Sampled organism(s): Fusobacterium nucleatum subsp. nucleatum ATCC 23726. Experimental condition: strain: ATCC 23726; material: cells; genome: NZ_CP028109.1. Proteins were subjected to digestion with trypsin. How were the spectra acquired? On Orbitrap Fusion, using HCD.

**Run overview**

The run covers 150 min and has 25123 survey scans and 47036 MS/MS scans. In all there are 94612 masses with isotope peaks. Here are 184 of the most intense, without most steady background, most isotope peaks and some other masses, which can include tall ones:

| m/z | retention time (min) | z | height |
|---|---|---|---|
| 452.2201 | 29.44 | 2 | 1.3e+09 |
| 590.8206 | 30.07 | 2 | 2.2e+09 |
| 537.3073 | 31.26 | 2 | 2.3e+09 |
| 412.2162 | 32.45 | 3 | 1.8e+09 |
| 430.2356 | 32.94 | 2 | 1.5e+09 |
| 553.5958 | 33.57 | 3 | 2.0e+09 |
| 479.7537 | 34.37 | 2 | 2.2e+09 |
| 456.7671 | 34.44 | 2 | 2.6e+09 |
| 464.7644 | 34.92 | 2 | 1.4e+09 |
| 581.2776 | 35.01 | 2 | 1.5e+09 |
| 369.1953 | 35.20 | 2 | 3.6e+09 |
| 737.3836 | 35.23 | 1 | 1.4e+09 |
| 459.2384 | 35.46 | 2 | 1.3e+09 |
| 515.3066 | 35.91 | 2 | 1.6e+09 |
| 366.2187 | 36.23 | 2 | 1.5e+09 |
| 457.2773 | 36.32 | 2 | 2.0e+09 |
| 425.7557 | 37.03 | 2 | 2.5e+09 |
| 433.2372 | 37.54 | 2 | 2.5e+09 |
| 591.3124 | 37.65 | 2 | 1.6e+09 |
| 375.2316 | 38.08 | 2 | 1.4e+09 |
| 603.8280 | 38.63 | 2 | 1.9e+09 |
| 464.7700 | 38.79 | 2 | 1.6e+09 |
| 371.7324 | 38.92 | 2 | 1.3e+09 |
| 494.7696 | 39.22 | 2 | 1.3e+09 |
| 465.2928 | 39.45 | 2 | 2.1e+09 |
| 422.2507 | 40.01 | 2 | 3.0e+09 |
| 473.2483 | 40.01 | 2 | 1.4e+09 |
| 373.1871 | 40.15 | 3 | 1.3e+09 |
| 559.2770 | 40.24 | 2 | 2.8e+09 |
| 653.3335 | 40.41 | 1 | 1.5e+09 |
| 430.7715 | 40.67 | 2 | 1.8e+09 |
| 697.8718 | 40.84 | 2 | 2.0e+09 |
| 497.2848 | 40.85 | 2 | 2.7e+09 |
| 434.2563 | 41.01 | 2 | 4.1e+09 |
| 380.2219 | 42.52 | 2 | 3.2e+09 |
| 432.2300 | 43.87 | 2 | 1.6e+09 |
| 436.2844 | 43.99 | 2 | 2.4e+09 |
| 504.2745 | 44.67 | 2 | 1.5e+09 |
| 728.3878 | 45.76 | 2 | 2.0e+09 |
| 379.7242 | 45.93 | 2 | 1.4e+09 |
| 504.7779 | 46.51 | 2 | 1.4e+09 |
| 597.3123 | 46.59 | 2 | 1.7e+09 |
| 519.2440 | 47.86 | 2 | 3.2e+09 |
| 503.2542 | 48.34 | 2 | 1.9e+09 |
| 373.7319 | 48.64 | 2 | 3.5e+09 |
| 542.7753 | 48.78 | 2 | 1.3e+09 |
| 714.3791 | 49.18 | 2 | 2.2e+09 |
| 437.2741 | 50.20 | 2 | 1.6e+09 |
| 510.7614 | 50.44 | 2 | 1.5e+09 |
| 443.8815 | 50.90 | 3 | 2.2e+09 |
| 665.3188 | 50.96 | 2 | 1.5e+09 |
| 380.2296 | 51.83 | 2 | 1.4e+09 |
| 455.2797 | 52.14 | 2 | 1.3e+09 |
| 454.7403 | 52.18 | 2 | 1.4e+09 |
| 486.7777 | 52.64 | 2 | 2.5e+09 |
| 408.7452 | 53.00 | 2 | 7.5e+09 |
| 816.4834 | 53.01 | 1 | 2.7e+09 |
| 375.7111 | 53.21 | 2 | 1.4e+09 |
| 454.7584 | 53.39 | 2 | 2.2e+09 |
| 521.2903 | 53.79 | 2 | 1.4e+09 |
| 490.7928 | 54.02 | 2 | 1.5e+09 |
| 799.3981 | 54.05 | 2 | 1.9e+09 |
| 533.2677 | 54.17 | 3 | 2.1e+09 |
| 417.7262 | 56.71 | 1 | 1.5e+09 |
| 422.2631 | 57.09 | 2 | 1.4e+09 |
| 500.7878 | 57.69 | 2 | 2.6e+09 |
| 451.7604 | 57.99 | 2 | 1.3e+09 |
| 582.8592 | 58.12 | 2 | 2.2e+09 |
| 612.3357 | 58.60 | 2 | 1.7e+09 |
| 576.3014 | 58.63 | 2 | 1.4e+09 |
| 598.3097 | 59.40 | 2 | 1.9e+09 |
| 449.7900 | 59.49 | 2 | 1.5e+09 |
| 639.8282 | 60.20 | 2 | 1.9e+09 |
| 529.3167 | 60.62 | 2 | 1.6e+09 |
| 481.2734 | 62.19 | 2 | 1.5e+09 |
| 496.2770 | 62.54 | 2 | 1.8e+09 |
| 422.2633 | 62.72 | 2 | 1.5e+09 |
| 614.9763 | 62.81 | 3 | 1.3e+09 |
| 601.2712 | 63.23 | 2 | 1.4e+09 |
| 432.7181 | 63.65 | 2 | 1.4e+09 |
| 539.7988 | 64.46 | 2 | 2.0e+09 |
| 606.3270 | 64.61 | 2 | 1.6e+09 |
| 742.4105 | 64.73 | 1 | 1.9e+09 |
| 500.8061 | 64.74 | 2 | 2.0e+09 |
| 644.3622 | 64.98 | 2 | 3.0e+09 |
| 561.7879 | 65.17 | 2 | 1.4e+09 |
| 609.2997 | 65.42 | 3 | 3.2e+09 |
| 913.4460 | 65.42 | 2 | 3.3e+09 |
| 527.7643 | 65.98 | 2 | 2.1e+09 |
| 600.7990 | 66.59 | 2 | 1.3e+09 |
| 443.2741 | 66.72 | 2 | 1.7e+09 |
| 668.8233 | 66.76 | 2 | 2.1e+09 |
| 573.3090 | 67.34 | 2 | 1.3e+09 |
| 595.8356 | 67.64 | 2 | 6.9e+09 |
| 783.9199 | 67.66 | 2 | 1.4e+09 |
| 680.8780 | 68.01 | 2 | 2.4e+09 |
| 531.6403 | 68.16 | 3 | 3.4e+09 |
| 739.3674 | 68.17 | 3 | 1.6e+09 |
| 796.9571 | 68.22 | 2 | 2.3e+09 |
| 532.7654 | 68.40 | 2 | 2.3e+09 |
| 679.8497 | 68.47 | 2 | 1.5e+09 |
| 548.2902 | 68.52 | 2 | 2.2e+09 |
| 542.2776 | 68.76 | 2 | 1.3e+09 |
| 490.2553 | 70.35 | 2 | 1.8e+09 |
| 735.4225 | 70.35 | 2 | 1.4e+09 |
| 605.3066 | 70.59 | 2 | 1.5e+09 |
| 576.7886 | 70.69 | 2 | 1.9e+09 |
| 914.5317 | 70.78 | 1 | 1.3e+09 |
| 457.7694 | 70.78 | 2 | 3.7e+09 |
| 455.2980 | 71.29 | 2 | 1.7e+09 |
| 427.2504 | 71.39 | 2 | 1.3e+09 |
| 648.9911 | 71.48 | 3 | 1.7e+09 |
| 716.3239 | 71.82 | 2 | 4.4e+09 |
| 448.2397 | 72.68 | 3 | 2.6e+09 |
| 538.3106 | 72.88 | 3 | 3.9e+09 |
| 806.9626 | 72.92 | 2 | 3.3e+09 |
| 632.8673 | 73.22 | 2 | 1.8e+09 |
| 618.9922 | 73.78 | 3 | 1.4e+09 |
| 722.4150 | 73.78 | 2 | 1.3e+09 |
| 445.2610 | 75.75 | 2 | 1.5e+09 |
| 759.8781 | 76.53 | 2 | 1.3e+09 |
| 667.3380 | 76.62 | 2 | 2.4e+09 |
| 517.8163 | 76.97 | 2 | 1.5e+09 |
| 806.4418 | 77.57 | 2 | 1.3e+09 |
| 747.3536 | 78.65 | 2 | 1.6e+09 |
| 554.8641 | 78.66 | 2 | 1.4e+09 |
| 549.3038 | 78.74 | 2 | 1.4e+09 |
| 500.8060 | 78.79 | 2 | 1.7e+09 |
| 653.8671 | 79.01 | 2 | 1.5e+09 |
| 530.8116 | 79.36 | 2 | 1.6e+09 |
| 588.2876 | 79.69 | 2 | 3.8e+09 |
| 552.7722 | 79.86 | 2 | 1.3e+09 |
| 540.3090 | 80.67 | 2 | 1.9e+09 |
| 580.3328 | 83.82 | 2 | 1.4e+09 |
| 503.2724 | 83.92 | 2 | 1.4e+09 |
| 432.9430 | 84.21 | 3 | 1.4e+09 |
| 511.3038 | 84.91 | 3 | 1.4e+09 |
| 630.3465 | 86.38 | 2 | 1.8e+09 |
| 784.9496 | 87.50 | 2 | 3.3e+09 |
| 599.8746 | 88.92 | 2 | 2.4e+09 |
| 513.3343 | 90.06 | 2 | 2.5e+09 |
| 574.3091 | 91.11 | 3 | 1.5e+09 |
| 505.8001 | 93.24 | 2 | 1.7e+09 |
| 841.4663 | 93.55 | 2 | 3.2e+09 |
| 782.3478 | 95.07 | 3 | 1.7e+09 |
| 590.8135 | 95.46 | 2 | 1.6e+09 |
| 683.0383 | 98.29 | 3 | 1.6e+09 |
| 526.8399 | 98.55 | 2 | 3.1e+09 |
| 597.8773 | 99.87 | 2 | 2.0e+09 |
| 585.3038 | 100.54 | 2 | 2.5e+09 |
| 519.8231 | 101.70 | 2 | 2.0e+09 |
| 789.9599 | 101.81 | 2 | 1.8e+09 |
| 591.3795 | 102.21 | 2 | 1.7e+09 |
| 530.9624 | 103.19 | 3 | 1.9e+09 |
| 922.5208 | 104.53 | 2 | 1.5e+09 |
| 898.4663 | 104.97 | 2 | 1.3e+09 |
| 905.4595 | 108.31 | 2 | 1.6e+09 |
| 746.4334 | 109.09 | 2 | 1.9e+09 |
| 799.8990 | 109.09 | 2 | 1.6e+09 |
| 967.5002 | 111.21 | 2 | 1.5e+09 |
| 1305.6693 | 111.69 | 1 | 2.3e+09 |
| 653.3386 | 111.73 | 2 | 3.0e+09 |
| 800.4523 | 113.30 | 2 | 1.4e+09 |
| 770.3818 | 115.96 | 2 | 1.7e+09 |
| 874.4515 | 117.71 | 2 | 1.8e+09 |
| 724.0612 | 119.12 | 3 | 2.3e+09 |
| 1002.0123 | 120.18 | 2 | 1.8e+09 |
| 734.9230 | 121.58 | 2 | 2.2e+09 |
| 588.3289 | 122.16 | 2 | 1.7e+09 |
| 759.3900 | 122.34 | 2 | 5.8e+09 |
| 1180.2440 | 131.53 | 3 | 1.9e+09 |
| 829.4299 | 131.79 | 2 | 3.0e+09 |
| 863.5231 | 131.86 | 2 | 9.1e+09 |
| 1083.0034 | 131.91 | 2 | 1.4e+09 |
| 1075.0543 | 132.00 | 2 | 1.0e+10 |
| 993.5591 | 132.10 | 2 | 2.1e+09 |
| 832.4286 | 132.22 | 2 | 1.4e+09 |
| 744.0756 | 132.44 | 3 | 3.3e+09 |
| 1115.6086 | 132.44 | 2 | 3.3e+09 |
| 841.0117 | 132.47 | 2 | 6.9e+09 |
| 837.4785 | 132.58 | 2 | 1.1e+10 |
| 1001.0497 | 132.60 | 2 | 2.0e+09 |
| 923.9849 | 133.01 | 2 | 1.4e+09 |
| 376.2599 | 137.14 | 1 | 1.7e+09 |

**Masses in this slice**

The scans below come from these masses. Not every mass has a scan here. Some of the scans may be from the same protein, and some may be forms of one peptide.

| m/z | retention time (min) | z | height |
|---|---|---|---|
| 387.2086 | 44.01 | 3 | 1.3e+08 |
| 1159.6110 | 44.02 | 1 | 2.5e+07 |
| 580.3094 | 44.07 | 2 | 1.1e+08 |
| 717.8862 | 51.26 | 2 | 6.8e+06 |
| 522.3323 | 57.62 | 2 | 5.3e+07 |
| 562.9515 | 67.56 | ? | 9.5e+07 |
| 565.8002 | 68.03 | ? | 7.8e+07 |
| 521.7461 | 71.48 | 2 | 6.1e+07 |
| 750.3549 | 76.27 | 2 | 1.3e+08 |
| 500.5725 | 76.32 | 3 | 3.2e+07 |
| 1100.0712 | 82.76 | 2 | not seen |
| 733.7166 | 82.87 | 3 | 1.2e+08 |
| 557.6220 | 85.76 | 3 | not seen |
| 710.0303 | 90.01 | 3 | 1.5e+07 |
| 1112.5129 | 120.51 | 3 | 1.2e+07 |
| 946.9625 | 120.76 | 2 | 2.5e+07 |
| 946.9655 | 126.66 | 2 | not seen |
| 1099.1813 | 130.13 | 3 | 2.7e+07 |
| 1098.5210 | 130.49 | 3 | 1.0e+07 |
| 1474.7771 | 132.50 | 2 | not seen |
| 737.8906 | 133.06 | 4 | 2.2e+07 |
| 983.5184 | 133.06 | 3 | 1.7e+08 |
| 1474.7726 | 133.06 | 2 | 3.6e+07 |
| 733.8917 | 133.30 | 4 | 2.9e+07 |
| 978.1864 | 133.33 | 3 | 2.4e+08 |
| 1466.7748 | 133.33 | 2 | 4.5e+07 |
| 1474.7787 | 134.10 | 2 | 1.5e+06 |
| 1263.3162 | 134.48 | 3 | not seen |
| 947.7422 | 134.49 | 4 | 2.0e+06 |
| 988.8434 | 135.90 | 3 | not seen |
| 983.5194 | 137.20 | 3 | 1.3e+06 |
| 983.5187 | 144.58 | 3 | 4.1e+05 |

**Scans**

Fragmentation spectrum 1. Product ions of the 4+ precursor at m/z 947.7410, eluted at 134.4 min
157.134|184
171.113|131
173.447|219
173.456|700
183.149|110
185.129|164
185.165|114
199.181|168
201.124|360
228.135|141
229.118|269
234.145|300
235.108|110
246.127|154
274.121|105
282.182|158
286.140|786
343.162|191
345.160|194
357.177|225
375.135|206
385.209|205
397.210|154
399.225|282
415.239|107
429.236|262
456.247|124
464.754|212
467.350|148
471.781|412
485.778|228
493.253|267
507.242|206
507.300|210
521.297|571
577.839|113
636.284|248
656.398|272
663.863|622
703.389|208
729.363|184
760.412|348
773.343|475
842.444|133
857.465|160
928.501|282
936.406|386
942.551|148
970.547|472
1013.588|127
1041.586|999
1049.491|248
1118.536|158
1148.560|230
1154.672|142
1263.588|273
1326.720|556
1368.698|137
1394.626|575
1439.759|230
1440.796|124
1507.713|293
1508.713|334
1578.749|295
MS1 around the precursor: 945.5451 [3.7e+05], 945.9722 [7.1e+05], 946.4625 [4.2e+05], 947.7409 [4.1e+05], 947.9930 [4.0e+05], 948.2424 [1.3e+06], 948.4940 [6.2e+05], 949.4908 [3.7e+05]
Matches:
1) LGANHPIGPLALGDLIGLDVC[Carbamidomethyl]LAIMDVLYHETGDSK (confidence 99%)
Matched peaks:
internal LA-CO	157.134
b2	171.113
internal LA	185.129
internal DL-CO	201.124
internal DL	229.118
y2	234.145
internal C[Carbamidomethyl]L-CO	246.127
internal C[Carbamidomethyl]L	274.121
internal PLA	282.182
internal LGD	286.140
internal C[Carbamidomethyl]LA	345.160
internal ALGD	357.177
internal DVC[Carbamidomethyl]	375.135
internal GLDV	385.209
internal LGDL	399.225
b9^2+	429.236
b10^2+	485.778
b5	493.253
y5	507.242
b11^2+	521.297
b12^2+	577.839
y6	636.284
b14^2+	663.863
b7	703.389
b8	760.412
y7	773.343
b9	857.465
y8	936.406
a10	942.551
b10	970.547
a11	1013.588
b11	1041.586
y9	1049.491
y20^2+	1118.536
y10	1148.560
b12	1154.672
y11	1263.588
b14	1326.720
y12	1394.626
y13	1507.713
y13 13C	1508.713
y14	1578.749

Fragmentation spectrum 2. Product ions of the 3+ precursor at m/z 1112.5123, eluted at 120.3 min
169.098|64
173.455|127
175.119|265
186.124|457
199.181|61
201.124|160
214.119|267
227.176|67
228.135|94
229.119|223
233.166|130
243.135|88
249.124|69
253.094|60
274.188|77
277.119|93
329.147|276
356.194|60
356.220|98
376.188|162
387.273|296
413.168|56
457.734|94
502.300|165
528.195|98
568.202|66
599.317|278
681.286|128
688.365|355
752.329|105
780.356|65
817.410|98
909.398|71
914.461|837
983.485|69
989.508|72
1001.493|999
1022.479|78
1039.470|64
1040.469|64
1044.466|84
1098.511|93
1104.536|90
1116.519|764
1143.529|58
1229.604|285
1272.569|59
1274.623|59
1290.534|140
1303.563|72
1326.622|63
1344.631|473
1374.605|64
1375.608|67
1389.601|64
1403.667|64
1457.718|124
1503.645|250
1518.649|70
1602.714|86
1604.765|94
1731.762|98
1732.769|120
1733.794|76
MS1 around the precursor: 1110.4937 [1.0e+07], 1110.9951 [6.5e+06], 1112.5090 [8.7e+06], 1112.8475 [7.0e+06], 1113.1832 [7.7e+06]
Matches:
1) NVDMSYILDHDAEVEFIDIDSPEGEDIVR (confidence 99%)
Matched peaks:
y1	175.119
a2	186.124
internal IL-CO	199.181
internal LD-CO	201.124
b2	214.119
internal IL	227.176
internal LD	229.119
internal EF-CO	249.124
internal DH	253.094
y2	274.188
internal EF	277.119
b3	329.147
internal VEF	376.188
y3	387.273
internal PEGE	413.168
y8^2+	457.734
y4	502.300
internal PEGED	528.195
y6	688.365
b13^2+	752.329
y7	817.410
y8	914.461
y9-H2O	983.485
y9	1001.493
y10-H2O	1098.511
y10	1116.519
y11	1229.604
b11	1303.563
y12-H2O	1326.622
y12	1344.631
b12	1374.605
b12 13C	1375.608
y13	1457.718
b13	1503.645
b14	1602.714
b15	1731.762
b15 13C	1732.769

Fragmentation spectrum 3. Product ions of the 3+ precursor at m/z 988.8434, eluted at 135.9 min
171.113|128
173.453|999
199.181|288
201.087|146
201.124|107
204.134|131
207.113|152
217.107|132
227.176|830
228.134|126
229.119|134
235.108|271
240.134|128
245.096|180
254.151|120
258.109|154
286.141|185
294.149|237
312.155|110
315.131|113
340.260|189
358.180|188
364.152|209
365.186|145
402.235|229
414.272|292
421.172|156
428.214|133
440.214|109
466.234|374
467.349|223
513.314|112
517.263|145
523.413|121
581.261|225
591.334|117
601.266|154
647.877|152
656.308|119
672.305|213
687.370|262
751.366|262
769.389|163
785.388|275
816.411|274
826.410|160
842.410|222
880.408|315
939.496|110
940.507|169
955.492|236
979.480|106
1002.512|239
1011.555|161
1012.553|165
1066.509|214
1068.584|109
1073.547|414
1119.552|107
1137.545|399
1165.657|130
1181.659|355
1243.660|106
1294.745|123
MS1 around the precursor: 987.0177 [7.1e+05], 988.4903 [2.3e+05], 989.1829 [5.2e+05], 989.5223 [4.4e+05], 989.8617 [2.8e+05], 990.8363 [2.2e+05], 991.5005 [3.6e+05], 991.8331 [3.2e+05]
Matches:
1) ILIPM[Oxidation]INEAIGIYAEGIASVEGIDTAM[Oxidation]K (confidence 90%)
Matched peaks:
a2	199.181
b2	227.176
internal AEG	258.109
internal VEG	286.141
y2	294.149
internal NEA	315.131
b3	340.260
internal IPM[Oxidation]	358.180
internal YAE	364.152
y3	365.186
y4-CH4SO	402.235
internal YAEG	421.172
internal INEA	428.214
y4	466.234
y5-CH4SO	517.263
y5	581.261
internal PM[Oxidation]INE	601.266
internal PM[Oxidation]INEA	672.305
y7-CH4SO	687.370
y7	751.366
y8-CH4SO	816.411
y8	880.408
y9	979.480
y10-CH4SO	1002.512
b9	1011.555
b9 13C	1012.553
y10	1066.509
y11-CH4SO	1073.547
y11	1137.545
b11	1181.659
y13-CH4SO	1243.660
b12	1294.745

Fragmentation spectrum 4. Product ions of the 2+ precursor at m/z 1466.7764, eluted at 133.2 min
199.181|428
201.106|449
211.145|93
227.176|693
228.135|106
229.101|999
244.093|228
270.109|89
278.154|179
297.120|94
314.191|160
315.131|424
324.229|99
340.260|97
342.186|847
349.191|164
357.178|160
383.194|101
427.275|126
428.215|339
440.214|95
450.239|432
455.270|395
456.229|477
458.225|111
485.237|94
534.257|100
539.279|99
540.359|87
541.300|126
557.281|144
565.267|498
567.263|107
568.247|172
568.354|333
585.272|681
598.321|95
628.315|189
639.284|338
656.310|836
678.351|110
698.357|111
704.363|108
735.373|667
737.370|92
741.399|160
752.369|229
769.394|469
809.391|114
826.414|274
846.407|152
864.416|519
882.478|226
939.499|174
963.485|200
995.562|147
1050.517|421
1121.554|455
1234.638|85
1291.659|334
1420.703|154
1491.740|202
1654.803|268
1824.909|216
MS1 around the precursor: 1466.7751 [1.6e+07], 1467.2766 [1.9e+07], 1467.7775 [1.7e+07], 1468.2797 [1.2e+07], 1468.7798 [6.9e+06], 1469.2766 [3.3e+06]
Matches:
1) ILIPMINEAIGIYAEGIASVEGIDTAMK (confidence 99%)
Matched peaks:
a2	199.181
b2	227.176
y2	278.154
internal NEA-H2O	297.120
internal NEA	315.131
internal LIP	324.229
b3	340.260
internal IPM	342.186
y3	349.191
internal INE	357.178
internal INEA	428.215
y4	450.239
internal LIPM	455.270
internal PMIN	456.229
a5	540.359
y5	565.267
b5	568.354
internal PMINE	585.272
internal PMINEA	656.310
y6	678.351
y7	735.373
y15-H2O^2+	737.370
y8-H2O	846.407
y8	864.416
y9	963.485
b9	995.562
y10	1050.517
y11	1121.554
y12	1234.638
y13	1291.659
y14	1420.703
y15	1491.740
y16	1654.803
y18	1824.909

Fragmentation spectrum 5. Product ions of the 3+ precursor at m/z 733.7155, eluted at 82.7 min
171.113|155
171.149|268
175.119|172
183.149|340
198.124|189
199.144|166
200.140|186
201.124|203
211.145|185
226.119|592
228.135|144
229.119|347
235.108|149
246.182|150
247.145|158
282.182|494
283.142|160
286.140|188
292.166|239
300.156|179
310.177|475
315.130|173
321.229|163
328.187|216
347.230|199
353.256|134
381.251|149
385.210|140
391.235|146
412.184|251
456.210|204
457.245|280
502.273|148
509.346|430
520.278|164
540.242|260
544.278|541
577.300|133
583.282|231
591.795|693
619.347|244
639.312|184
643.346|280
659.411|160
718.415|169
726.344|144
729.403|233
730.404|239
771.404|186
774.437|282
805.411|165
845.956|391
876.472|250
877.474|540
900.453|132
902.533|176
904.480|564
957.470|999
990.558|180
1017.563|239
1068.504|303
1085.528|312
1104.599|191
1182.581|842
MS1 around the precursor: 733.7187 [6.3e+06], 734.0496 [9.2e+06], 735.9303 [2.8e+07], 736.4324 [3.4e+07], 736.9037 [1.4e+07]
Matches:
1) YKVEVVEGIPQGEQVSFYK (confidence 99%)
Matched peaks:
internal GI	171.113
internal VV-CO	171.149
internal IP-CO	183.149
internal PQ-CO	198.124
internal VV	199.144
internal QV-CO	200.140
internal VE-CO	201.124
internal IP	211.145
internal PQ	226.119
internal QV	228.135
internal VE	229.119
internal SF	235.108
internal PQG	283.142
internal VEG	286.140
b2	292.166
internal EGI	300.156
y2	310.177
internal QGE	315.130
internal VEV	328.187
internal VVEG	385.210
b3	391.235
internal PQGE	412.184
y3	457.245
b4-H2O	502.273
b4	520.278
internal PQGEQ	540.242
y4	544.278
y10-NH3^2+	583.282
y10^2+	591.795
b5	619.347
internal PQGEQV	639.312
y5	643.346
b6	718.415
y6	771.404
y7	900.453
b8	904.480
y8	957.470
b9	1017.563
y9-NH3	1068.504
y9	1085.528
y10	1182.581

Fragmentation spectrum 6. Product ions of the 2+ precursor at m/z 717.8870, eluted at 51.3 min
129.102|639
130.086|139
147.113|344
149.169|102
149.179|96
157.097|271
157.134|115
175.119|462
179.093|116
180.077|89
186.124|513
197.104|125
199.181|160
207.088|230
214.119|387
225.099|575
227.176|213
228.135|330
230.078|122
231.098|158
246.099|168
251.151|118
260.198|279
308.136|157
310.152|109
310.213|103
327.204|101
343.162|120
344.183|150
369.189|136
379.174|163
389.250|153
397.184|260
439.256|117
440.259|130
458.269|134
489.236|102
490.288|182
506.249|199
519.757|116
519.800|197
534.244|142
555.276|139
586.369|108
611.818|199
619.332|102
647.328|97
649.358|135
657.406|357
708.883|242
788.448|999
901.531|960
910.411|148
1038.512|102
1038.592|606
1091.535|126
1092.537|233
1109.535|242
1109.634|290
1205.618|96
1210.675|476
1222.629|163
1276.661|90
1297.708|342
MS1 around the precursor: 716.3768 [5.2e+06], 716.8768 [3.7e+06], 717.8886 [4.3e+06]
Matches:
1) HSTAHLMAQAVLR (confidence 99%)
Matched peaks:
y1	175.119
a2	197.104
b2-H2O	207.088
b2	225.099
internal HL	251.151
b3-H2O	308.136
internal TAH	310.152
a4	369.189
b4-H2O	379.174
b4	397.184
b9^2+	489.236
a5	506.249
y9^2+	519.800
b5	534.244
y5	586.369
a6	619.332
b6	647.328
y12^2+	649.358
y6	657.406
precursor-H2O^2+	708.883
y7	788.448
y8	901.531
y9	1038.592
y10	1109.634
y11	1210.675
y12	1297.708

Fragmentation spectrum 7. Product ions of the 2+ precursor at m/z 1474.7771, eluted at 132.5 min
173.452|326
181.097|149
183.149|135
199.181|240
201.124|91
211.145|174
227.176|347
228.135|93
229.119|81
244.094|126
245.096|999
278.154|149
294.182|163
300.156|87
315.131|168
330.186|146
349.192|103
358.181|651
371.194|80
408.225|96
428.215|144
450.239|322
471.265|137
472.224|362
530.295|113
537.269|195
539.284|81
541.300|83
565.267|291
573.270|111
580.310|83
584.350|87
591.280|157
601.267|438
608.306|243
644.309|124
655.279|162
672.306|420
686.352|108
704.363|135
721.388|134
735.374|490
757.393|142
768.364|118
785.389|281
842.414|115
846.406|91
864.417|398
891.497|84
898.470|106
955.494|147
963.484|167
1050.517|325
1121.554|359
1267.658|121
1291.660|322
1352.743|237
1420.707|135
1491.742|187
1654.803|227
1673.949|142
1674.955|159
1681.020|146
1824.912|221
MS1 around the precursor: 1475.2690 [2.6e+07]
Against scan 3, the neutral mass is about 15.97 Da lighter. Recurring here: that scan's b2. Shifted by that mass: that scan's y10 to 1050.517, y11 to 1121.554.
Matches:
1) ILIPM[Oxidation]INEAIGIYAEGIASVEGIDTAMK (confidence 99%)
Matched peaks:
a2	199.181
b2	227.176
y2	278.154
internal EGI	300.156
internal NEA	315.131
y3	349.192
internal IPM[Oxidation]	358.181
internal EAIG	371.194
internal INEA	428.215
y4	450.239
internal LIPM[Oxidation]	471.265
internal PM[Oxidation]IN	472.224
y5	565.267
b5	584.350
internal PM[Oxidation]INE	601.267
internal PM[Oxidation]INEA	672.306
y7	735.374
y8-H2O	846.406
y8	864.417
y9	963.484
y10	1050.517
y11	1121.554
y13	1291.660
y14	1420.707
y15	1491.742
y16	1654.803
y18	1824.912

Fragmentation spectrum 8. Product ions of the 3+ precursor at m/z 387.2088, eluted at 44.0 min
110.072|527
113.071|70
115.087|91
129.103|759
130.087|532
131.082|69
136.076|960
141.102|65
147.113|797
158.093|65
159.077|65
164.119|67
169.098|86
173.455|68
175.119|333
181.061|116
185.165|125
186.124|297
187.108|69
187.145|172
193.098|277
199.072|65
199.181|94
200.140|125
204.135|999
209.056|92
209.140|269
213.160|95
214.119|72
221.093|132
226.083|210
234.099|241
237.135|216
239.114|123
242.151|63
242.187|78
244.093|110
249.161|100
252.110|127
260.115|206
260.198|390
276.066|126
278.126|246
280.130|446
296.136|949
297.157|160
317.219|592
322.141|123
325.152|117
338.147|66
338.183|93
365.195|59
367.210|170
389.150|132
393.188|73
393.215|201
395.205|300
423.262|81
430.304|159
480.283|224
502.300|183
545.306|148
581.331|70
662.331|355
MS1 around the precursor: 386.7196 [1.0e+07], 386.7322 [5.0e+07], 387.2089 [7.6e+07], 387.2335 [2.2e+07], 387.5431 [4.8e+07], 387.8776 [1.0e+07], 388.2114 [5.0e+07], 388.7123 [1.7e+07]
Matches:
1) GTHVPSTGYLK (confidence 99%)
Matched peaks:
immonium H	110.072
y1-H2O	129.103
y1-NH3	130.087
a2	131.082
immonium Y	136.076
y1	147.113
b2	159.077
y2-H2O	242.187
y2	260.198
b3-H2O	278.126
b3	296.136
internal TGY	322.141
internal THV	338.183
a4	367.210
b4	395.205
y3	423.262
y4	480.283
y5	581.331
b7-H2O	662.331

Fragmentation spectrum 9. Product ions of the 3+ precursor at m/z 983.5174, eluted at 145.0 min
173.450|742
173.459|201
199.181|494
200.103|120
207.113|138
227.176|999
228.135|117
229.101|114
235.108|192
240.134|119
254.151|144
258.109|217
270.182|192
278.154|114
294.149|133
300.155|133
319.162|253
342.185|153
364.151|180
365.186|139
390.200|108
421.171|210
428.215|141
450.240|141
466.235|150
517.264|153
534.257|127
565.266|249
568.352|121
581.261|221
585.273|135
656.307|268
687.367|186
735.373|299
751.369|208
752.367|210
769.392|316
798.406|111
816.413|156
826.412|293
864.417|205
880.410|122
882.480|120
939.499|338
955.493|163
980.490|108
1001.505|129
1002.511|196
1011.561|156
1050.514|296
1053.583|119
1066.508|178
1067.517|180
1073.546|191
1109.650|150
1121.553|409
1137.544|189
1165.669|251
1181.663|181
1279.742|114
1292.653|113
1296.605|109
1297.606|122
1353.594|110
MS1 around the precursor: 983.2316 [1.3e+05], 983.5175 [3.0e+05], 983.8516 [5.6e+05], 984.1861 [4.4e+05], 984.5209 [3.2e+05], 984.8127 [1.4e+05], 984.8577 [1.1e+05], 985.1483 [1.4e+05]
The same neutral mass as scan 7, in a different charge state, but 13 min later. The peaks in common include that scan's b2, y2, y4, y5, y7, y8, y10 and y11.
Matches:
1) ILIPM[Oxidation]INEAIGIYAEGIASVEGIDTAMK (confidence 60%)
2) ILIPMINEAIGIYAEGIASVEGIDTAM[Oxidation]K (confidence 25%)
These differ only in where the modification sits.
Matched peaks (first sequence):
a2	199.181
b2	227.176
internal AEG	258.109
y2	278.154
internal EGI	300.155
internal YAE	364.151
internal YAEG	421.171
internal INEA	428.215
y4	450.240
y5	565.266
y7	735.373
y8	864.417
b9	1011.561
y10	1050.514
y11	1121.553
b11	1181.663

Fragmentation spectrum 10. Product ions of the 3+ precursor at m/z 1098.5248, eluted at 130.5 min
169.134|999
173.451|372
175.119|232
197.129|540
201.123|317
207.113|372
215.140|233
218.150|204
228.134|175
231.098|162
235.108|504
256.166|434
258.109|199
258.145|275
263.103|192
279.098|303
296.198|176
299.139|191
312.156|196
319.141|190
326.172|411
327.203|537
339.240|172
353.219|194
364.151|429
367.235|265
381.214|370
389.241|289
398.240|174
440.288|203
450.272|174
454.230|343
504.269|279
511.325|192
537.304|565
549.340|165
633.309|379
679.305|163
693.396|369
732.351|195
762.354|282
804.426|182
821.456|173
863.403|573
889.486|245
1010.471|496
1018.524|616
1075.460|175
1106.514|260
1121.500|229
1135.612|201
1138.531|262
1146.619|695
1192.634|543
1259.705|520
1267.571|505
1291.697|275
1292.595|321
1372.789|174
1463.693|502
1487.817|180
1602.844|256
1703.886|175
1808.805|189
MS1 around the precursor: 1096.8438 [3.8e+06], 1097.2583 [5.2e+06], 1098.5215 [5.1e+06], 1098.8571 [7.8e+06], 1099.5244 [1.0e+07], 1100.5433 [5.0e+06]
Matches:
1) VTIGPVIENGFYYDFDPVEQFTEEDLEK (confidence 90%)
Matched peaks:
b2	201.123
y2-H2O	258.145
b3-H2O	296.198
internal DPV	312.156
internal NGF	319.141
internal PVE	326.172
b4-H2O	353.219
internal IGPV	367.235
y3	389.241
b5-H2O	450.272
internal PVEQ	454.230
y4	504.269
b6-H2O	549.340
y5	633.309
y12^2+	732.351
y6	762.354
y7	863.403
y8	1010.471
y17-NH3^2+	1075.460
y9-NH3	1121.500
y9	1138.531
y10	1267.571
y12	1463.693

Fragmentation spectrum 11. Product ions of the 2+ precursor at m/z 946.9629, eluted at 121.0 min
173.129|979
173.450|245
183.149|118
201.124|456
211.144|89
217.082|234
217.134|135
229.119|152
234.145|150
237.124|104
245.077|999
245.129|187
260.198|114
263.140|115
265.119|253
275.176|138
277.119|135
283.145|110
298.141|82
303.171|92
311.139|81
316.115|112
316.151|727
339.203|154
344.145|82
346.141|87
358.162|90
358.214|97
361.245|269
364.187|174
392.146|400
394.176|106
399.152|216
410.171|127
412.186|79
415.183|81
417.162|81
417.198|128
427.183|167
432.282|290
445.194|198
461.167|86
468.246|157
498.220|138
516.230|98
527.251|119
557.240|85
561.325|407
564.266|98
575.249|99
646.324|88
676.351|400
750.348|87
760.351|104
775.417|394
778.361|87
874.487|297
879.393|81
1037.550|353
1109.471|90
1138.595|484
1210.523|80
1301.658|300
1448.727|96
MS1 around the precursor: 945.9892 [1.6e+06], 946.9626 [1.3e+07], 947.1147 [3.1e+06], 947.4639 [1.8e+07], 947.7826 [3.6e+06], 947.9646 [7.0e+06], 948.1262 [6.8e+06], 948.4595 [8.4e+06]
Matches:
1) SLDEFYTYVVDEATIK (confidence 99%)
Matched peaks:
a2	173.129
b2	201.124
internal DE-CO	217.082
internal LD	229.119
internal YT-CO	237.124
internal DE	245.077
y2	260.198
internal YV	263.140
internal YT	265.119
internal EF	277.119
internal FY-CO	283.145
b3-H2O	298.141
internal FY	311.139
internal DEA	316.115
b3	316.151
internal VDE	344.145
internal LDE	358.162
y3	361.245
internal TYV	364.187
internal DEF	392.146
internal FYT-H2O	394.176
internal FYT	412.186
internal VDEA	415.183
internal DEAT	417.162
a4	417.198
b4-H2O	427.183
y4	432.282
b4	445.194
internal YTYV	527.251
y5	561.325
internal FYTY	575.249
y6	676.351
y7	775.417
y8	874.487
y9	1037.550
y10	1138.595
y11	1301.658
y12	1448.727

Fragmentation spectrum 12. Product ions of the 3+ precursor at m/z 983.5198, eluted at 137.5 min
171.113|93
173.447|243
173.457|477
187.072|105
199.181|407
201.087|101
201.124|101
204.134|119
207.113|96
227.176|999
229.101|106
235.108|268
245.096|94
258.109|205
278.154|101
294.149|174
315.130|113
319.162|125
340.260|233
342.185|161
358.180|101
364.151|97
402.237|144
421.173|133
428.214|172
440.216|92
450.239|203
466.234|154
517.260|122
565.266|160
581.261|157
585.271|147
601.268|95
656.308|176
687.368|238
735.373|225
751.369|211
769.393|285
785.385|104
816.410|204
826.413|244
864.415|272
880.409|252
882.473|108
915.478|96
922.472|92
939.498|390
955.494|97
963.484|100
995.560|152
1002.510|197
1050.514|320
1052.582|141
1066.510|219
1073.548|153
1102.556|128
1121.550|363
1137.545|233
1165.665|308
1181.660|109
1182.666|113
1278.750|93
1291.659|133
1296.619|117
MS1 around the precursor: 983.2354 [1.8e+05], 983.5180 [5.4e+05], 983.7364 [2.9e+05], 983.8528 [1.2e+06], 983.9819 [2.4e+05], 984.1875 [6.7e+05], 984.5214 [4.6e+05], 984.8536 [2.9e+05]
The same neutral mass as scan 7, at another charge, but 5 min later. Recurring here: scan 7's y4, y5, y7, y8, y9, y10, y11 and y13.
Matches:
1) ILIPM[Oxidation]INEAIGIYAEGIASVEGIDTAMK (confidence 80%)
2) ILIPMINEAIGIYAEGIASVEGIDTAM[Oxidation]K (confidence 10%)
These differ only in where the modification sits.
Matched peaks (first sequence):
a2	199.181
b2	227.176
internal AEG	258.109
y2	278.154
internal NEA	315.130
b3	340.260
internal IPM[Oxidation]	358.180
internal YAE	364.151
internal YAEG	421.173
internal INEA	428.214
y4	450.239
y5	565.266
internal PM[Oxidation]INE	601.268
y7	735.373
y8	864.415
y9	963.484
y10	1050.514
y11	1121.550
b11	1181.660
b11 13C	1182.666
y13	1291.659

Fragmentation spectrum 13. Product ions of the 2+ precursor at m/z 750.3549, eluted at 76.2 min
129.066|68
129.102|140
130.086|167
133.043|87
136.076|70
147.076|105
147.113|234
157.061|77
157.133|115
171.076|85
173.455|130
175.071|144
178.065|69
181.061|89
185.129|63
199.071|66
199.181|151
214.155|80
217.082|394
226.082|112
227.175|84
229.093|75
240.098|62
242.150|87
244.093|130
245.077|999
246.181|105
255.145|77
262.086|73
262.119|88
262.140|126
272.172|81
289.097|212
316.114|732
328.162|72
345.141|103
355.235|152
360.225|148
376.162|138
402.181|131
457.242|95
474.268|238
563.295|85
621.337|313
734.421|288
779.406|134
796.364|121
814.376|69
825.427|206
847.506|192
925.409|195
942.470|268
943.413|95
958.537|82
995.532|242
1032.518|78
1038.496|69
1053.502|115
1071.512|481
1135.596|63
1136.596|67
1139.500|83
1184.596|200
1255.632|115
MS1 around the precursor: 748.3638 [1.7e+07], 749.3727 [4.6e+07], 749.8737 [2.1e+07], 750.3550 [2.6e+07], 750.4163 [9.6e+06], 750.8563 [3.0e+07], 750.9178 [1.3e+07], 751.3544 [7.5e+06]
Matches:
1) DEAIEYFRDVDK (confidence 99%)
Matched peaks:
y1-H2O	129.102
y1-NH3	130.086
immonium Y	136.076
y1	147.113
internal AI-CO	157.133
internal AI	185.129
a2	217.082
b2	245.077
y2	262.140
b3	316.114
y6	779.406
y7	942.470
y8-H2O	1053.502
y8	1071.512
b9	1139.500
y9	1184.596
y10	1255.632
Likely co-fragmented peptide: SSSTC[Carbamidomethyl]QLLFNNVK/2 at m/z 749.37, with b2 175.071, y2 246.181, y3 360.225, y4 474.268, y5 621.337, y6 734.421, y7 847.506, y9 1135.596

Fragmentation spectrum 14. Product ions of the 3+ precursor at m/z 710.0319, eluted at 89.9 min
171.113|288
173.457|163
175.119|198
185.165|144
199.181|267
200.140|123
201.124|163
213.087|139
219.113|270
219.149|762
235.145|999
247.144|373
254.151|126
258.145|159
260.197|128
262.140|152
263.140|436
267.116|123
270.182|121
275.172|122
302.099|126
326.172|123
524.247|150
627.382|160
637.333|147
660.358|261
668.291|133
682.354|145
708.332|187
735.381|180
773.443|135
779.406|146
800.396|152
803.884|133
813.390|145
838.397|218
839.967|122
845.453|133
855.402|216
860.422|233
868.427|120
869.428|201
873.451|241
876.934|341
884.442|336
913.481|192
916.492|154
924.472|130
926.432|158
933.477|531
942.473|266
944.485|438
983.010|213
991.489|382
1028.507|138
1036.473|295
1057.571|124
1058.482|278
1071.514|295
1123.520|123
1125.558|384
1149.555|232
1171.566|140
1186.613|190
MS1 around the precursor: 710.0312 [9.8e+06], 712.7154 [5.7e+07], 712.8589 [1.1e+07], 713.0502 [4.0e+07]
Relative to scan 13, the neutral mass is about 628.38 Da heavier. Shared peaks include scan 13's y2, y6, y7 and y8. Shifted by that mass: that scan's b2 to 873.451 (b7 here), b3 to 944.485 (b8 here).
Matches:
1) YVLPRDEAIEYFRDVDK (confidence 99%)
Matched peaks:
a2	235.145
y2	262.140
b2	263.140
internal PRDEAI	682.354
y6	779.406
a7	845.453
y14-NH3^2+	868.427
b7	873.451
y14^2+	876.934
b14^2+	884.442
a8	916.492
y15^2+	933.477
y7	942.473
b8	944.485
y16^2+	983.010
b16^2+	991.489
b9	1057.571
y8	1071.514
b10	1186.613
Likely co-fragmented peptide: YMPDLYLGYER/2 at m/z 710.34, with y1 175.119, y4 524.247, y5 637.333, y6 800.396, y7 913.481, y8 1028.507, y9 1125.558

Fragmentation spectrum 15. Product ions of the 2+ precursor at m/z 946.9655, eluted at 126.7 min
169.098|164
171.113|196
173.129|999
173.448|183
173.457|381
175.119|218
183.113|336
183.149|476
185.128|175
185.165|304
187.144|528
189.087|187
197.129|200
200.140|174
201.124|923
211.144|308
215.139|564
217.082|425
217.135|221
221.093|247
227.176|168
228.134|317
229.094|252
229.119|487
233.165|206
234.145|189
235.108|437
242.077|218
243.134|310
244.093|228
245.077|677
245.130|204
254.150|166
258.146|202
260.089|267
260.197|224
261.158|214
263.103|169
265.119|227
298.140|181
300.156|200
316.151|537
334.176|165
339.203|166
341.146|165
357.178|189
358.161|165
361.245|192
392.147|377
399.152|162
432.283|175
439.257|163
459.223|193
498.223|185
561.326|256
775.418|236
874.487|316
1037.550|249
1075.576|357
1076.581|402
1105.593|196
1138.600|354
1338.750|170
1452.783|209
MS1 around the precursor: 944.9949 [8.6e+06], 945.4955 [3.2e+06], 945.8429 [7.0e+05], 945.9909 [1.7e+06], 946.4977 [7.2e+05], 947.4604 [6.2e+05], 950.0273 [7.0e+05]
Same precursor as scan 11, but 6 min later. Recurring here: scan 11's y2, y3, y4, y5, y7, y8, y9 and y10.
Matches:
1) SLDEFYTYVVDEATIK (confidence 99%)
Matched peaks:
a2	173.129
b2-H2O	183.113
b2	201.124
y2	260.197
b3-H2O	298.140
b3	316.151
internal LDE	358.161
y3	361.245
internal DEF	392.147
y4	432.283
y5	561.326
y7	775.418
y8	874.487
y9	1037.550
y10	1138.600

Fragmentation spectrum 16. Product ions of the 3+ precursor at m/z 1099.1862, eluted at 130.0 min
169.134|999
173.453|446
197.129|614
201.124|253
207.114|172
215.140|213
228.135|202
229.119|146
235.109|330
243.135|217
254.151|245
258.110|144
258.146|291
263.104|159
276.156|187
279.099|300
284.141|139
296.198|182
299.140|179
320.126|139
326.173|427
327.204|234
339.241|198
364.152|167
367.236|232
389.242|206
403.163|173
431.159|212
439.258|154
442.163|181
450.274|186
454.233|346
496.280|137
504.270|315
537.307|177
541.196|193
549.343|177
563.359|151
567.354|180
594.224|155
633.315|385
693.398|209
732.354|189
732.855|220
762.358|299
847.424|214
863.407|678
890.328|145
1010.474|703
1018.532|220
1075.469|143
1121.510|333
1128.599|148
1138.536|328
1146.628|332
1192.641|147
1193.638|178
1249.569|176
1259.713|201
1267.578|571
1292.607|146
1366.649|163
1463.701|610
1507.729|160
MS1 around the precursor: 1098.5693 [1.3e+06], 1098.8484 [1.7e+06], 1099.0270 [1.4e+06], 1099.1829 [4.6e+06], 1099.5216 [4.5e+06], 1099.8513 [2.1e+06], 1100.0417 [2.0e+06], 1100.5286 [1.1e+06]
Matches:
1) VTIGPVIEN[Deamidated]GFYYDFDPVEQFTEEDLEK isolated at M+1 (confidence 80%)
2) VTIGPVIENGFYYDFDPVEQFTEEDLEK isolated at M+2 (confidence 10%)
A deamidated peptide is hard to tell from a heavier isotope of the unmodified one.
Matched peaks (first sequence):
internal PV-CO	169.134
internal PV	197.129
b2	201.124
internal TI	215.140
internal VE	229.119
internal DF-CO	235.109
internal IE	243.135
internal GPV	254.151
internal EQ	258.110
y2-H2O	258.146
internal DF	263.104
y2	276.156
internal YD	279.099
b3-H2O	296.198
internal N[Deamidated]GF	320.126
internal PVE	326.173
internal IGPV	367.236
y3	389.242
internal PVIE	439.258
internal YYD	442.163
b5-H2O	450.274
internal PVEQ	454.233
y4	504.270
internal YDFD	541.196
b6-H2O	549.343
b6	567.354
y5	633.315
y12^2+	732.354
y12^2+ 13C	732.855
y6	762.358
y7	863.407
y8	1010.474
y17-NH3^2+	1075.469
y9-NH3	1121.510
b11	1128.599
y9	1138.536
y10-H2O	1249.569
y10	1267.578
y11	1366.649
y12	1463.701

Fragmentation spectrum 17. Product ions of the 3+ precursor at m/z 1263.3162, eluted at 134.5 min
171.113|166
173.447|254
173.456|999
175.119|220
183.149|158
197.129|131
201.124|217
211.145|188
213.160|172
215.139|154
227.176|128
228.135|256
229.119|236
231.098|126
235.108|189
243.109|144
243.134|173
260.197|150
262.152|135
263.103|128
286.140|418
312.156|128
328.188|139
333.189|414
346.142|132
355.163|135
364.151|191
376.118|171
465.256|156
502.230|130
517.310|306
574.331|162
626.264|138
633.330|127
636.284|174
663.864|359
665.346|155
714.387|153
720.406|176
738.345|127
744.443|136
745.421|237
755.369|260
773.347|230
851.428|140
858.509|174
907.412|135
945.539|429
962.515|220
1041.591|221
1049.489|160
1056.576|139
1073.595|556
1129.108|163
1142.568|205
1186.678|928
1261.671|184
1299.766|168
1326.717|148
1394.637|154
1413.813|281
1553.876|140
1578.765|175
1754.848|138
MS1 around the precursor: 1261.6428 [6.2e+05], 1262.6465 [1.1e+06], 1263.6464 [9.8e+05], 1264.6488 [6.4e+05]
The same neutral mass as scan 1, in a different charge state and at about the same time. Shared peaks include that scan's b11, b14, b14^2+, y6, y7, y9, y12 and y14.
Matches:
1) LGANHPIGPLALGDLIGLDVC[Carbamidomethyl]LAIMDVLYHETGDSK (confidence 90%)
Matched peaks:
b2	171.113
y6	636.284
b14^2+	663.864
b15^2+	720.406
y7	773.347
b11	1041.591
y9	1049.489
b14	1326.717
y12	1394.637
y14	1578.765

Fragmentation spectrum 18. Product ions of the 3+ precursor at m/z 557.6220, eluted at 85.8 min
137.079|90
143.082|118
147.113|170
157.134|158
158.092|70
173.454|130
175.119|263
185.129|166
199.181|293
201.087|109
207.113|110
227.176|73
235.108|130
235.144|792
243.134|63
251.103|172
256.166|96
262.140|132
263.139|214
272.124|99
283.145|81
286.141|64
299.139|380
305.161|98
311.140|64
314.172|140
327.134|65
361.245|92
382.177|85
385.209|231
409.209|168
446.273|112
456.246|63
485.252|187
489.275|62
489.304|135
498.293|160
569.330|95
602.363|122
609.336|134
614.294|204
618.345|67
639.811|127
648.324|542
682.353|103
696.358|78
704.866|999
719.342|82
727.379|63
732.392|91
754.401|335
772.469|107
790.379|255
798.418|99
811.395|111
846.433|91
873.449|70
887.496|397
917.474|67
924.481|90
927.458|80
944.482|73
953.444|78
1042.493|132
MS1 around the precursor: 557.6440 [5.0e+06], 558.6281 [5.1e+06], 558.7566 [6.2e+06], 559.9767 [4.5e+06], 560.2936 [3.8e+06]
Compared with scan 14, this peptide measures about 457.23 Da lighter. Recurring here: scan 14's b2, b7 and b8. Shifted by that mass, divided by the ion's charge: that scan's y7 to 485.252 (y3 here), y8 to 614.294 (y4 here), y14^2+ to 648.324 (y10^2+ here), y15^2+ to 704.866 (y11^2+ here), y16^2+ to 754.401 (y12^2+ here).
Matches:
1) YVLPRDEAIEYFR (confidence 99%)
Matched peaks:
internal AI-CO	157.134
y1-NH3	158.092
y1	175.119
internal AI	185.129
internal EA	201.087
a2	235.144
internal IE	243.134
b2	263.139
internal YF-CO	283.145
y4-NH3^2+	299.139
y2-NH3	305.161
internal YF	311.140
internal EAI	314.172
y3	485.252
y4	614.294
y10-NH3^2+	639.811
y10^2+	648.324
internal PRDEAI	682.353
y11-NH3^2+	696.358
y11^2+	704.866
y5	727.379
y12^2+	754.401
y6	798.418
b7	873.449
y7	927.458
b8	944.482
y8	1042.493

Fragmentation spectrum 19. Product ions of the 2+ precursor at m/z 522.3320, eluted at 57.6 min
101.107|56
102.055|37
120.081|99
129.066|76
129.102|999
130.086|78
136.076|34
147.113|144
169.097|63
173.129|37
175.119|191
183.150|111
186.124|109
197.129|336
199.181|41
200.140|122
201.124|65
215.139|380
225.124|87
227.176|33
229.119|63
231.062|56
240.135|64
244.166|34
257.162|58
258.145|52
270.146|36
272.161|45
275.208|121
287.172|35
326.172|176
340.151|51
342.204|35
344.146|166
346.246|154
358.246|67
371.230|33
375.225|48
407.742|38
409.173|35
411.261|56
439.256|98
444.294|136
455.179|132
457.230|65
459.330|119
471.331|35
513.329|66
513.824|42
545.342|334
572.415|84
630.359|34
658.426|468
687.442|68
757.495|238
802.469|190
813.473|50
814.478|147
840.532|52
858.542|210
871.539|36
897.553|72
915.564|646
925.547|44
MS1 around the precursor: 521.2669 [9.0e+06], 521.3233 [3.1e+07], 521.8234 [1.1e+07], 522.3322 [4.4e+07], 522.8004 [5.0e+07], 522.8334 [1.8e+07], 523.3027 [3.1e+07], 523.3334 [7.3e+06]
Matches:
1) KGTVLTGLVR (confidence 99%)
Matched peaks:
a1	101.107
b2-NH3	169.097
y1	175.119
b2	186.124
internal GTV-H2O	240.135
y2-NH3	257.162
internal GTV	258.145
b3-NH3	270.146
internal LTG	272.161
b3	287.172
internal GTVL	371.230
y4	444.294
precursor-H2O^2+	513.329
precursor-NH3^2+	513.824
y5	545.342
y6	658.426
y7	757.495
y8-H2O	840.532
y8	858.542
y9-H2O	897.553
y9	915.564
Likely co-fragmented peptide: EIDDLLAKK/2 at m/z 522.80, with y1 147.113, y2 275.208, y3 346.246, y4 459.330, y5 572.415, y6 687.442, y7 802.469

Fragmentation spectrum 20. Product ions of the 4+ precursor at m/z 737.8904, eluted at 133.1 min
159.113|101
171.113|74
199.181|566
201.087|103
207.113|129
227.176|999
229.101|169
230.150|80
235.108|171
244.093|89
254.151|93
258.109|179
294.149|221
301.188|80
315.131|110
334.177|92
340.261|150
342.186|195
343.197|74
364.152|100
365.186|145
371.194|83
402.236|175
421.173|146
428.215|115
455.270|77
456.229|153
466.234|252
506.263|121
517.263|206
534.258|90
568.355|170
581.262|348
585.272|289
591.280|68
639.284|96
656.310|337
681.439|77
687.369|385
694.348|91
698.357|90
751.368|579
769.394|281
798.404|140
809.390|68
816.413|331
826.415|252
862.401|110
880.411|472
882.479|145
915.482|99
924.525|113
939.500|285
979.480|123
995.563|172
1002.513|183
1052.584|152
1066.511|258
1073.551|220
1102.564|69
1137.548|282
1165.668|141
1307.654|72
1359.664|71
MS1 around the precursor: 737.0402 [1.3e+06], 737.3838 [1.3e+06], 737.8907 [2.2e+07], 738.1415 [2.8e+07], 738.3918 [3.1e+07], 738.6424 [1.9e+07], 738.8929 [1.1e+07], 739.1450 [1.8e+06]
Relative to scan 3, the neutral mass is about 15.98 Da lighter. Shared peaks include scan 3's y3, y4, y5, y7, y8, y9, y10 and y11. Shifted by that mass: scan 3's b9 to 995.563, b11 to 1165.668.
Matches:
1) ILIPMINEAIGIYAEGIASVEGIDTAM[Oxidation]K (confidence 99%)
Matched peaks:
internal IG	171.113
a2	199.181
internal EA	201.087
internal YA-CO	207.113
b2	227.176
internal PM	229.101
y2-CH4SO	230.150
internal YA	235.108
internal NE	244.093
internal AEG	258.109
y2	294.149
y3-CH4SO	301.188
internal NEA	315.131
internal GIY	334.177
b3	340.261
internal IPM	342.186
internal YAE	364.152
y3	365.186
internal EAIG	371.194
y4-CH4SO	402.236
internal YAEG	421.173
internal INEA	428.215
internal LIPM	455.270
internal PMIN	456.229
y4	466.234
y5-CH4SO	517.263
b5	568.355
y5	581.262
internal PMINE	585.272
internal PMINEA	656.310
b6	681.439
y7-CH4SO	687.369
y6	694.348
y7	751.368
y8-CH4SO	816.413
y8-H2O	862.401
y8	880.411
y9-CH4SO	915.482
b8	924.525
y9	979.480
b9	995.563
y10-CH4SO	1002.513
y10	1066.511
y11-CH4SO	1073.551
y11	1137.548
b11	1165.668
y13	1307.654

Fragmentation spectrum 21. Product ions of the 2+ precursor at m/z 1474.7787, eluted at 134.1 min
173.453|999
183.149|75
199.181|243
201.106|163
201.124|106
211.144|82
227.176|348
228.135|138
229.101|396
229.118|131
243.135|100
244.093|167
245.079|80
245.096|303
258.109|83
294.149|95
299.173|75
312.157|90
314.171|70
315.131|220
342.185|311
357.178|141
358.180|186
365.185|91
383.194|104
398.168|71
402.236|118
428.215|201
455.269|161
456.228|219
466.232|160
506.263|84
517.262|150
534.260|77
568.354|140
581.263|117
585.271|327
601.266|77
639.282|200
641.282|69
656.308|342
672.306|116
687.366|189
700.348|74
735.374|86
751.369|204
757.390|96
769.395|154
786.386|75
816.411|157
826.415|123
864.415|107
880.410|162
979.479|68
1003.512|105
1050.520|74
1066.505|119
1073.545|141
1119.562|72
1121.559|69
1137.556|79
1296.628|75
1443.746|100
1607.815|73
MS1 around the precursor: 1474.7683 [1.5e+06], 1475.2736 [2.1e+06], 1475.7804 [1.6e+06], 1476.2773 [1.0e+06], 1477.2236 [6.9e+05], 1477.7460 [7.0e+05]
The same neutral mass as scan 20, at another charge. Recurring here: that scan's y3, y4, y5, y7, y8, y9, y10 and y11.
Matches:
1) ILIPMINEAIGIYAEGIASVEGIDTAM[Oxidation]K (confidence 90%)
Matched peaks:
a2	199.181
b2	227.176
y2	294.149
y3	365.185
y4-CH4SO	402.236
y4	466.232
y5-CH4SO	517.262
b5	568.354
y5	581.263
y7-CH4SO	687.366
y7	751.369
y8-CH4SO	816.411
y8	880.410
y9	979.479
y10	1066.505
y11-CH4SO	1073.545
y11	1137.556
y25-NH3^2+	1296.628

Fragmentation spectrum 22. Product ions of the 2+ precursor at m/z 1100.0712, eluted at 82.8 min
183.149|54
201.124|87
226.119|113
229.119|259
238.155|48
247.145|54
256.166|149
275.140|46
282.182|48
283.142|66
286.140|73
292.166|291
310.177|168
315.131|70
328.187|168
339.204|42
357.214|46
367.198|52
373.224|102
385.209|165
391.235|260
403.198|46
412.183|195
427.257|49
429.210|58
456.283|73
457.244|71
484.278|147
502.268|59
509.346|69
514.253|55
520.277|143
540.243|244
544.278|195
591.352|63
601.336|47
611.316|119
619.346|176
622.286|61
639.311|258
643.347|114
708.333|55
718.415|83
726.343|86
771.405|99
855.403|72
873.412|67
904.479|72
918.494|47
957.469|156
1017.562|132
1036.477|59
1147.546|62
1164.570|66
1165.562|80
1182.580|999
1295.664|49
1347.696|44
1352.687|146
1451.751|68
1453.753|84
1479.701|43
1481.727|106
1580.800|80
Same neutral mass as scan 5, at another charge and at about the same time. The peaks in common include that scan's b9, y2, y3, y4, y5, y6, y8 and y10.
Matches:
1) YKVEVVEGIPQGEQVSFYK (confidence 99%)
Matched peaks:
internal VE-CO	201.124
internal PQ	226.119
internal VE	229.119
b2-NH3	275.140
internal PQG	283.142
internal VEG	286.140
b2	292.166
y2	310.177
internal QGE	315.131
internal VEV	328.187
internal IPQ	339.204
internal KVE	357.214
b3-H2O	373.224
internal VVEG	385.209
b3	391.235
internal PQGE	412.183
internal VEVV	427.257
internal KVEV	456.283
y3	457.244
b4-H2O	502.268
b4	520.277
internal PQGEQ	540.243
y4	544.278
a5	591.352
b5-H2O	601.336
b5	619.346
internal PQGEQV	639.311
y5	643.347
b6	718.415
y6	771.405
b8	904.479
y8	957.469
b9	1017.562
y10-H2O	1164.570
y10-NH3	1165.562
y10	1182.580
y11	1295.664
y12	1352.687
y13	1481.727
y14	1580.800

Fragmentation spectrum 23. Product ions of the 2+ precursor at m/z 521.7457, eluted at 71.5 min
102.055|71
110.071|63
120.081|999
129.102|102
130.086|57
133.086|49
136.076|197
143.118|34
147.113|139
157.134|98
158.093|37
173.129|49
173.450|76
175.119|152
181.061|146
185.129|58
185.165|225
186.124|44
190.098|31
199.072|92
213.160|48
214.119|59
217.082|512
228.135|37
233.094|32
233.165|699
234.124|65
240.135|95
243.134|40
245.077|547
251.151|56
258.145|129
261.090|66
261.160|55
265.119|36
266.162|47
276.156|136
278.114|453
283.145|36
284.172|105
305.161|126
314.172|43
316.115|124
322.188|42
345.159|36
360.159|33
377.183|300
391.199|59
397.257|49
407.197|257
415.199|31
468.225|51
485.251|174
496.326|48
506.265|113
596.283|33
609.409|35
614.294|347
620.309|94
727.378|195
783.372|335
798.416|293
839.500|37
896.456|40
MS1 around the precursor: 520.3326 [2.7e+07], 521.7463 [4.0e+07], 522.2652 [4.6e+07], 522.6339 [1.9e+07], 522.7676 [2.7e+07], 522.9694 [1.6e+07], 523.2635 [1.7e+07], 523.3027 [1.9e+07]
Compared with scan 13, the neutral mass is about 457.22 Da lighter. The peaks in common include that scan's b2 and b3. Moved by the same mass: that scan's y6 to 322.188 (y2 here), y7 to 485.251 (y3 here), y8 to 614.294 (y4 here), y9 to 727.378 (y5 here), y10 to 798.416 (y6 here).
Matches:
1) DEAIEYFR (confidence 99%)
Matched peaks:
immonium E	102.055
immonium F	120.081
immonium Y	136.076
internal AI-CO	157.134
y1-NH3	158.093
y1	175.119
internal AI	185.129
a2	217.082
internal IE	243.134
b2	245.077
y2-NH3	305.161
internal EAI	314.172
b3	316.115
y2	322.188
y6-NH3^2+	391.199
y3-NH3	468.225
y3	485.251
y4-H2O	596.283
y4	614.294
y5	727.378
y6	798.416
Likely co-fragmented peptide: FIYNVMEK/2 at m/z 522.26, with y1 147.113, b2 261.160, y2 276.156, y3 407.197, y4 506.265, y5 620.309, y6 783.372, y7 896.456

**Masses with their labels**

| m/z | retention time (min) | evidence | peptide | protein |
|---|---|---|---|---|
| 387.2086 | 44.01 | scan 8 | GTHVPSTGYLK | thrS |
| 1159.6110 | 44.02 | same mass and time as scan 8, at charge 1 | GTHVPSTGYLK | thrS |
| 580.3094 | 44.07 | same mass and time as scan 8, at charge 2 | GTHVPSTGYLK | thrS |
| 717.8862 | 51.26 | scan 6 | HSTAHLMAQAVLR | thrS |
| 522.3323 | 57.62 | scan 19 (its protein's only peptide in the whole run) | KGTVLTGLVR | Acetyltransferase, GNAT family (D5REV4) (rests on one peptide) |
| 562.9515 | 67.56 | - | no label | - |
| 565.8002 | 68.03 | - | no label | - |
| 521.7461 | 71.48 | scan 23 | DEAIEYFR | thrS |
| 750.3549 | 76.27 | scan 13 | DEAIEYFRDVDK | thrS |
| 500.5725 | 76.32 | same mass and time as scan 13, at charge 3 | DEAIEYFRDVDK | thrS |
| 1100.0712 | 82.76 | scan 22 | YKVEVVEGIPQGEQVSFYK | thrS |
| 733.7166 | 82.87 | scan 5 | YKVEVVEGIPQGEQVSFYK | thrS |
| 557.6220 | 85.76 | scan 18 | YVLPRDEAIEYFR | thrS |
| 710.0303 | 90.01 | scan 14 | YVLPRDEAIEYFRDVDK | thrS |
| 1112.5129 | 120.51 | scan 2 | NVDMSYILDHDAEVEFIDIDSPEGEDIVR | thrS |
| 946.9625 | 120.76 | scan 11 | SLDEFYTYVVDEATIK | a variant or close relative of thrS |
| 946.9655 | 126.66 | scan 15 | SLDEFYTYVVDEATIK | a variant or close relative of thrS |
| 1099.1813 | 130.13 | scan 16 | VTIGPVIEN[Deamidated]GFYYDFDPVEQFTEEDLEK isolated at M+1 (uncertain) | thrS |
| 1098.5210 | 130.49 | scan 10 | VTIGPVIENGFYYDFDPVEQFTEEDLEK | thrS |
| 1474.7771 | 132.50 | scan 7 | ILIPM[Oxidation]INEAIGIYAEGIASVEGIDTAMK | hbd |
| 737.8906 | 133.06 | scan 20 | ILIPMINEAIGIYAEGIASVEGIDTAM[Oxidation]K | hbd |
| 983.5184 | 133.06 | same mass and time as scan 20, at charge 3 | ILIPMINEAIGIYAEGIASVEGIDTAM[Oxidation]K | hbd |
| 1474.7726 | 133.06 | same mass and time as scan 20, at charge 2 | ILIPMINEAIGIYAEGIASVEGIDTAM[Oxidation]K | hbd |
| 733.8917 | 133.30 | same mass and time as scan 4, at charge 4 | ILIPMINEAIGIYAEGIASVEGIDTAMK | hbd |
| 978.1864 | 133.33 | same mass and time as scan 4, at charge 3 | ILIPMINEAIGIYAEGIASVEGIDTAMK | hbd |
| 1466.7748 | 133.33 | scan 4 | ILIPMINEAIGIYAEGIASVEGIDTAMK | hbd |
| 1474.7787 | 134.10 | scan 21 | ILIPMINEAIGIYAEGIASVEGIDTAM[Oxidation]K | hbd |
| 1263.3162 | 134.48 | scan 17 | LGANHPIGPLALGDLIGLDVC[Carbamidomethyl]LAIMDVLYHETGDSK | hbd |
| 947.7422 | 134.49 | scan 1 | LGANHPIGPLALGDLIGLDVC[Carbamidomethyl]LAIMDVLYHETGDSK | hbd |
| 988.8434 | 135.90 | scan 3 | ILIPM[Oxidation]INEAIGIYAEGIASVEGIDTAM[Oxidation]K | hbd |
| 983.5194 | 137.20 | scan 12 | ILIPM[Oxidation]INEAIGIYAEGIASVEGIDTAMK (site uncertain) | hbd |
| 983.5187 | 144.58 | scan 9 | ILIPM[Oxidation]INEAIGIYAEGIASVEGIDTAMK (site uncertain) | hbd |

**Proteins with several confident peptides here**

- Scans 1, 3, 4, 7, 9, 12, 17, 20 and 21: 2 peptides of 3-hydroxyacyl-CoA dehydrogenase, NAD binding domain protein (hbd, D5RAC0). These scans cover residues 187-250 of its 279 residues.
- Scans 2, 5, 6, 8, 10, 11, 13, 14, 15, 16, 18, 22 and 23: 10 peptides of Threonine--tRNA ligase (thrS, Q8RFS6) or of its close relatives.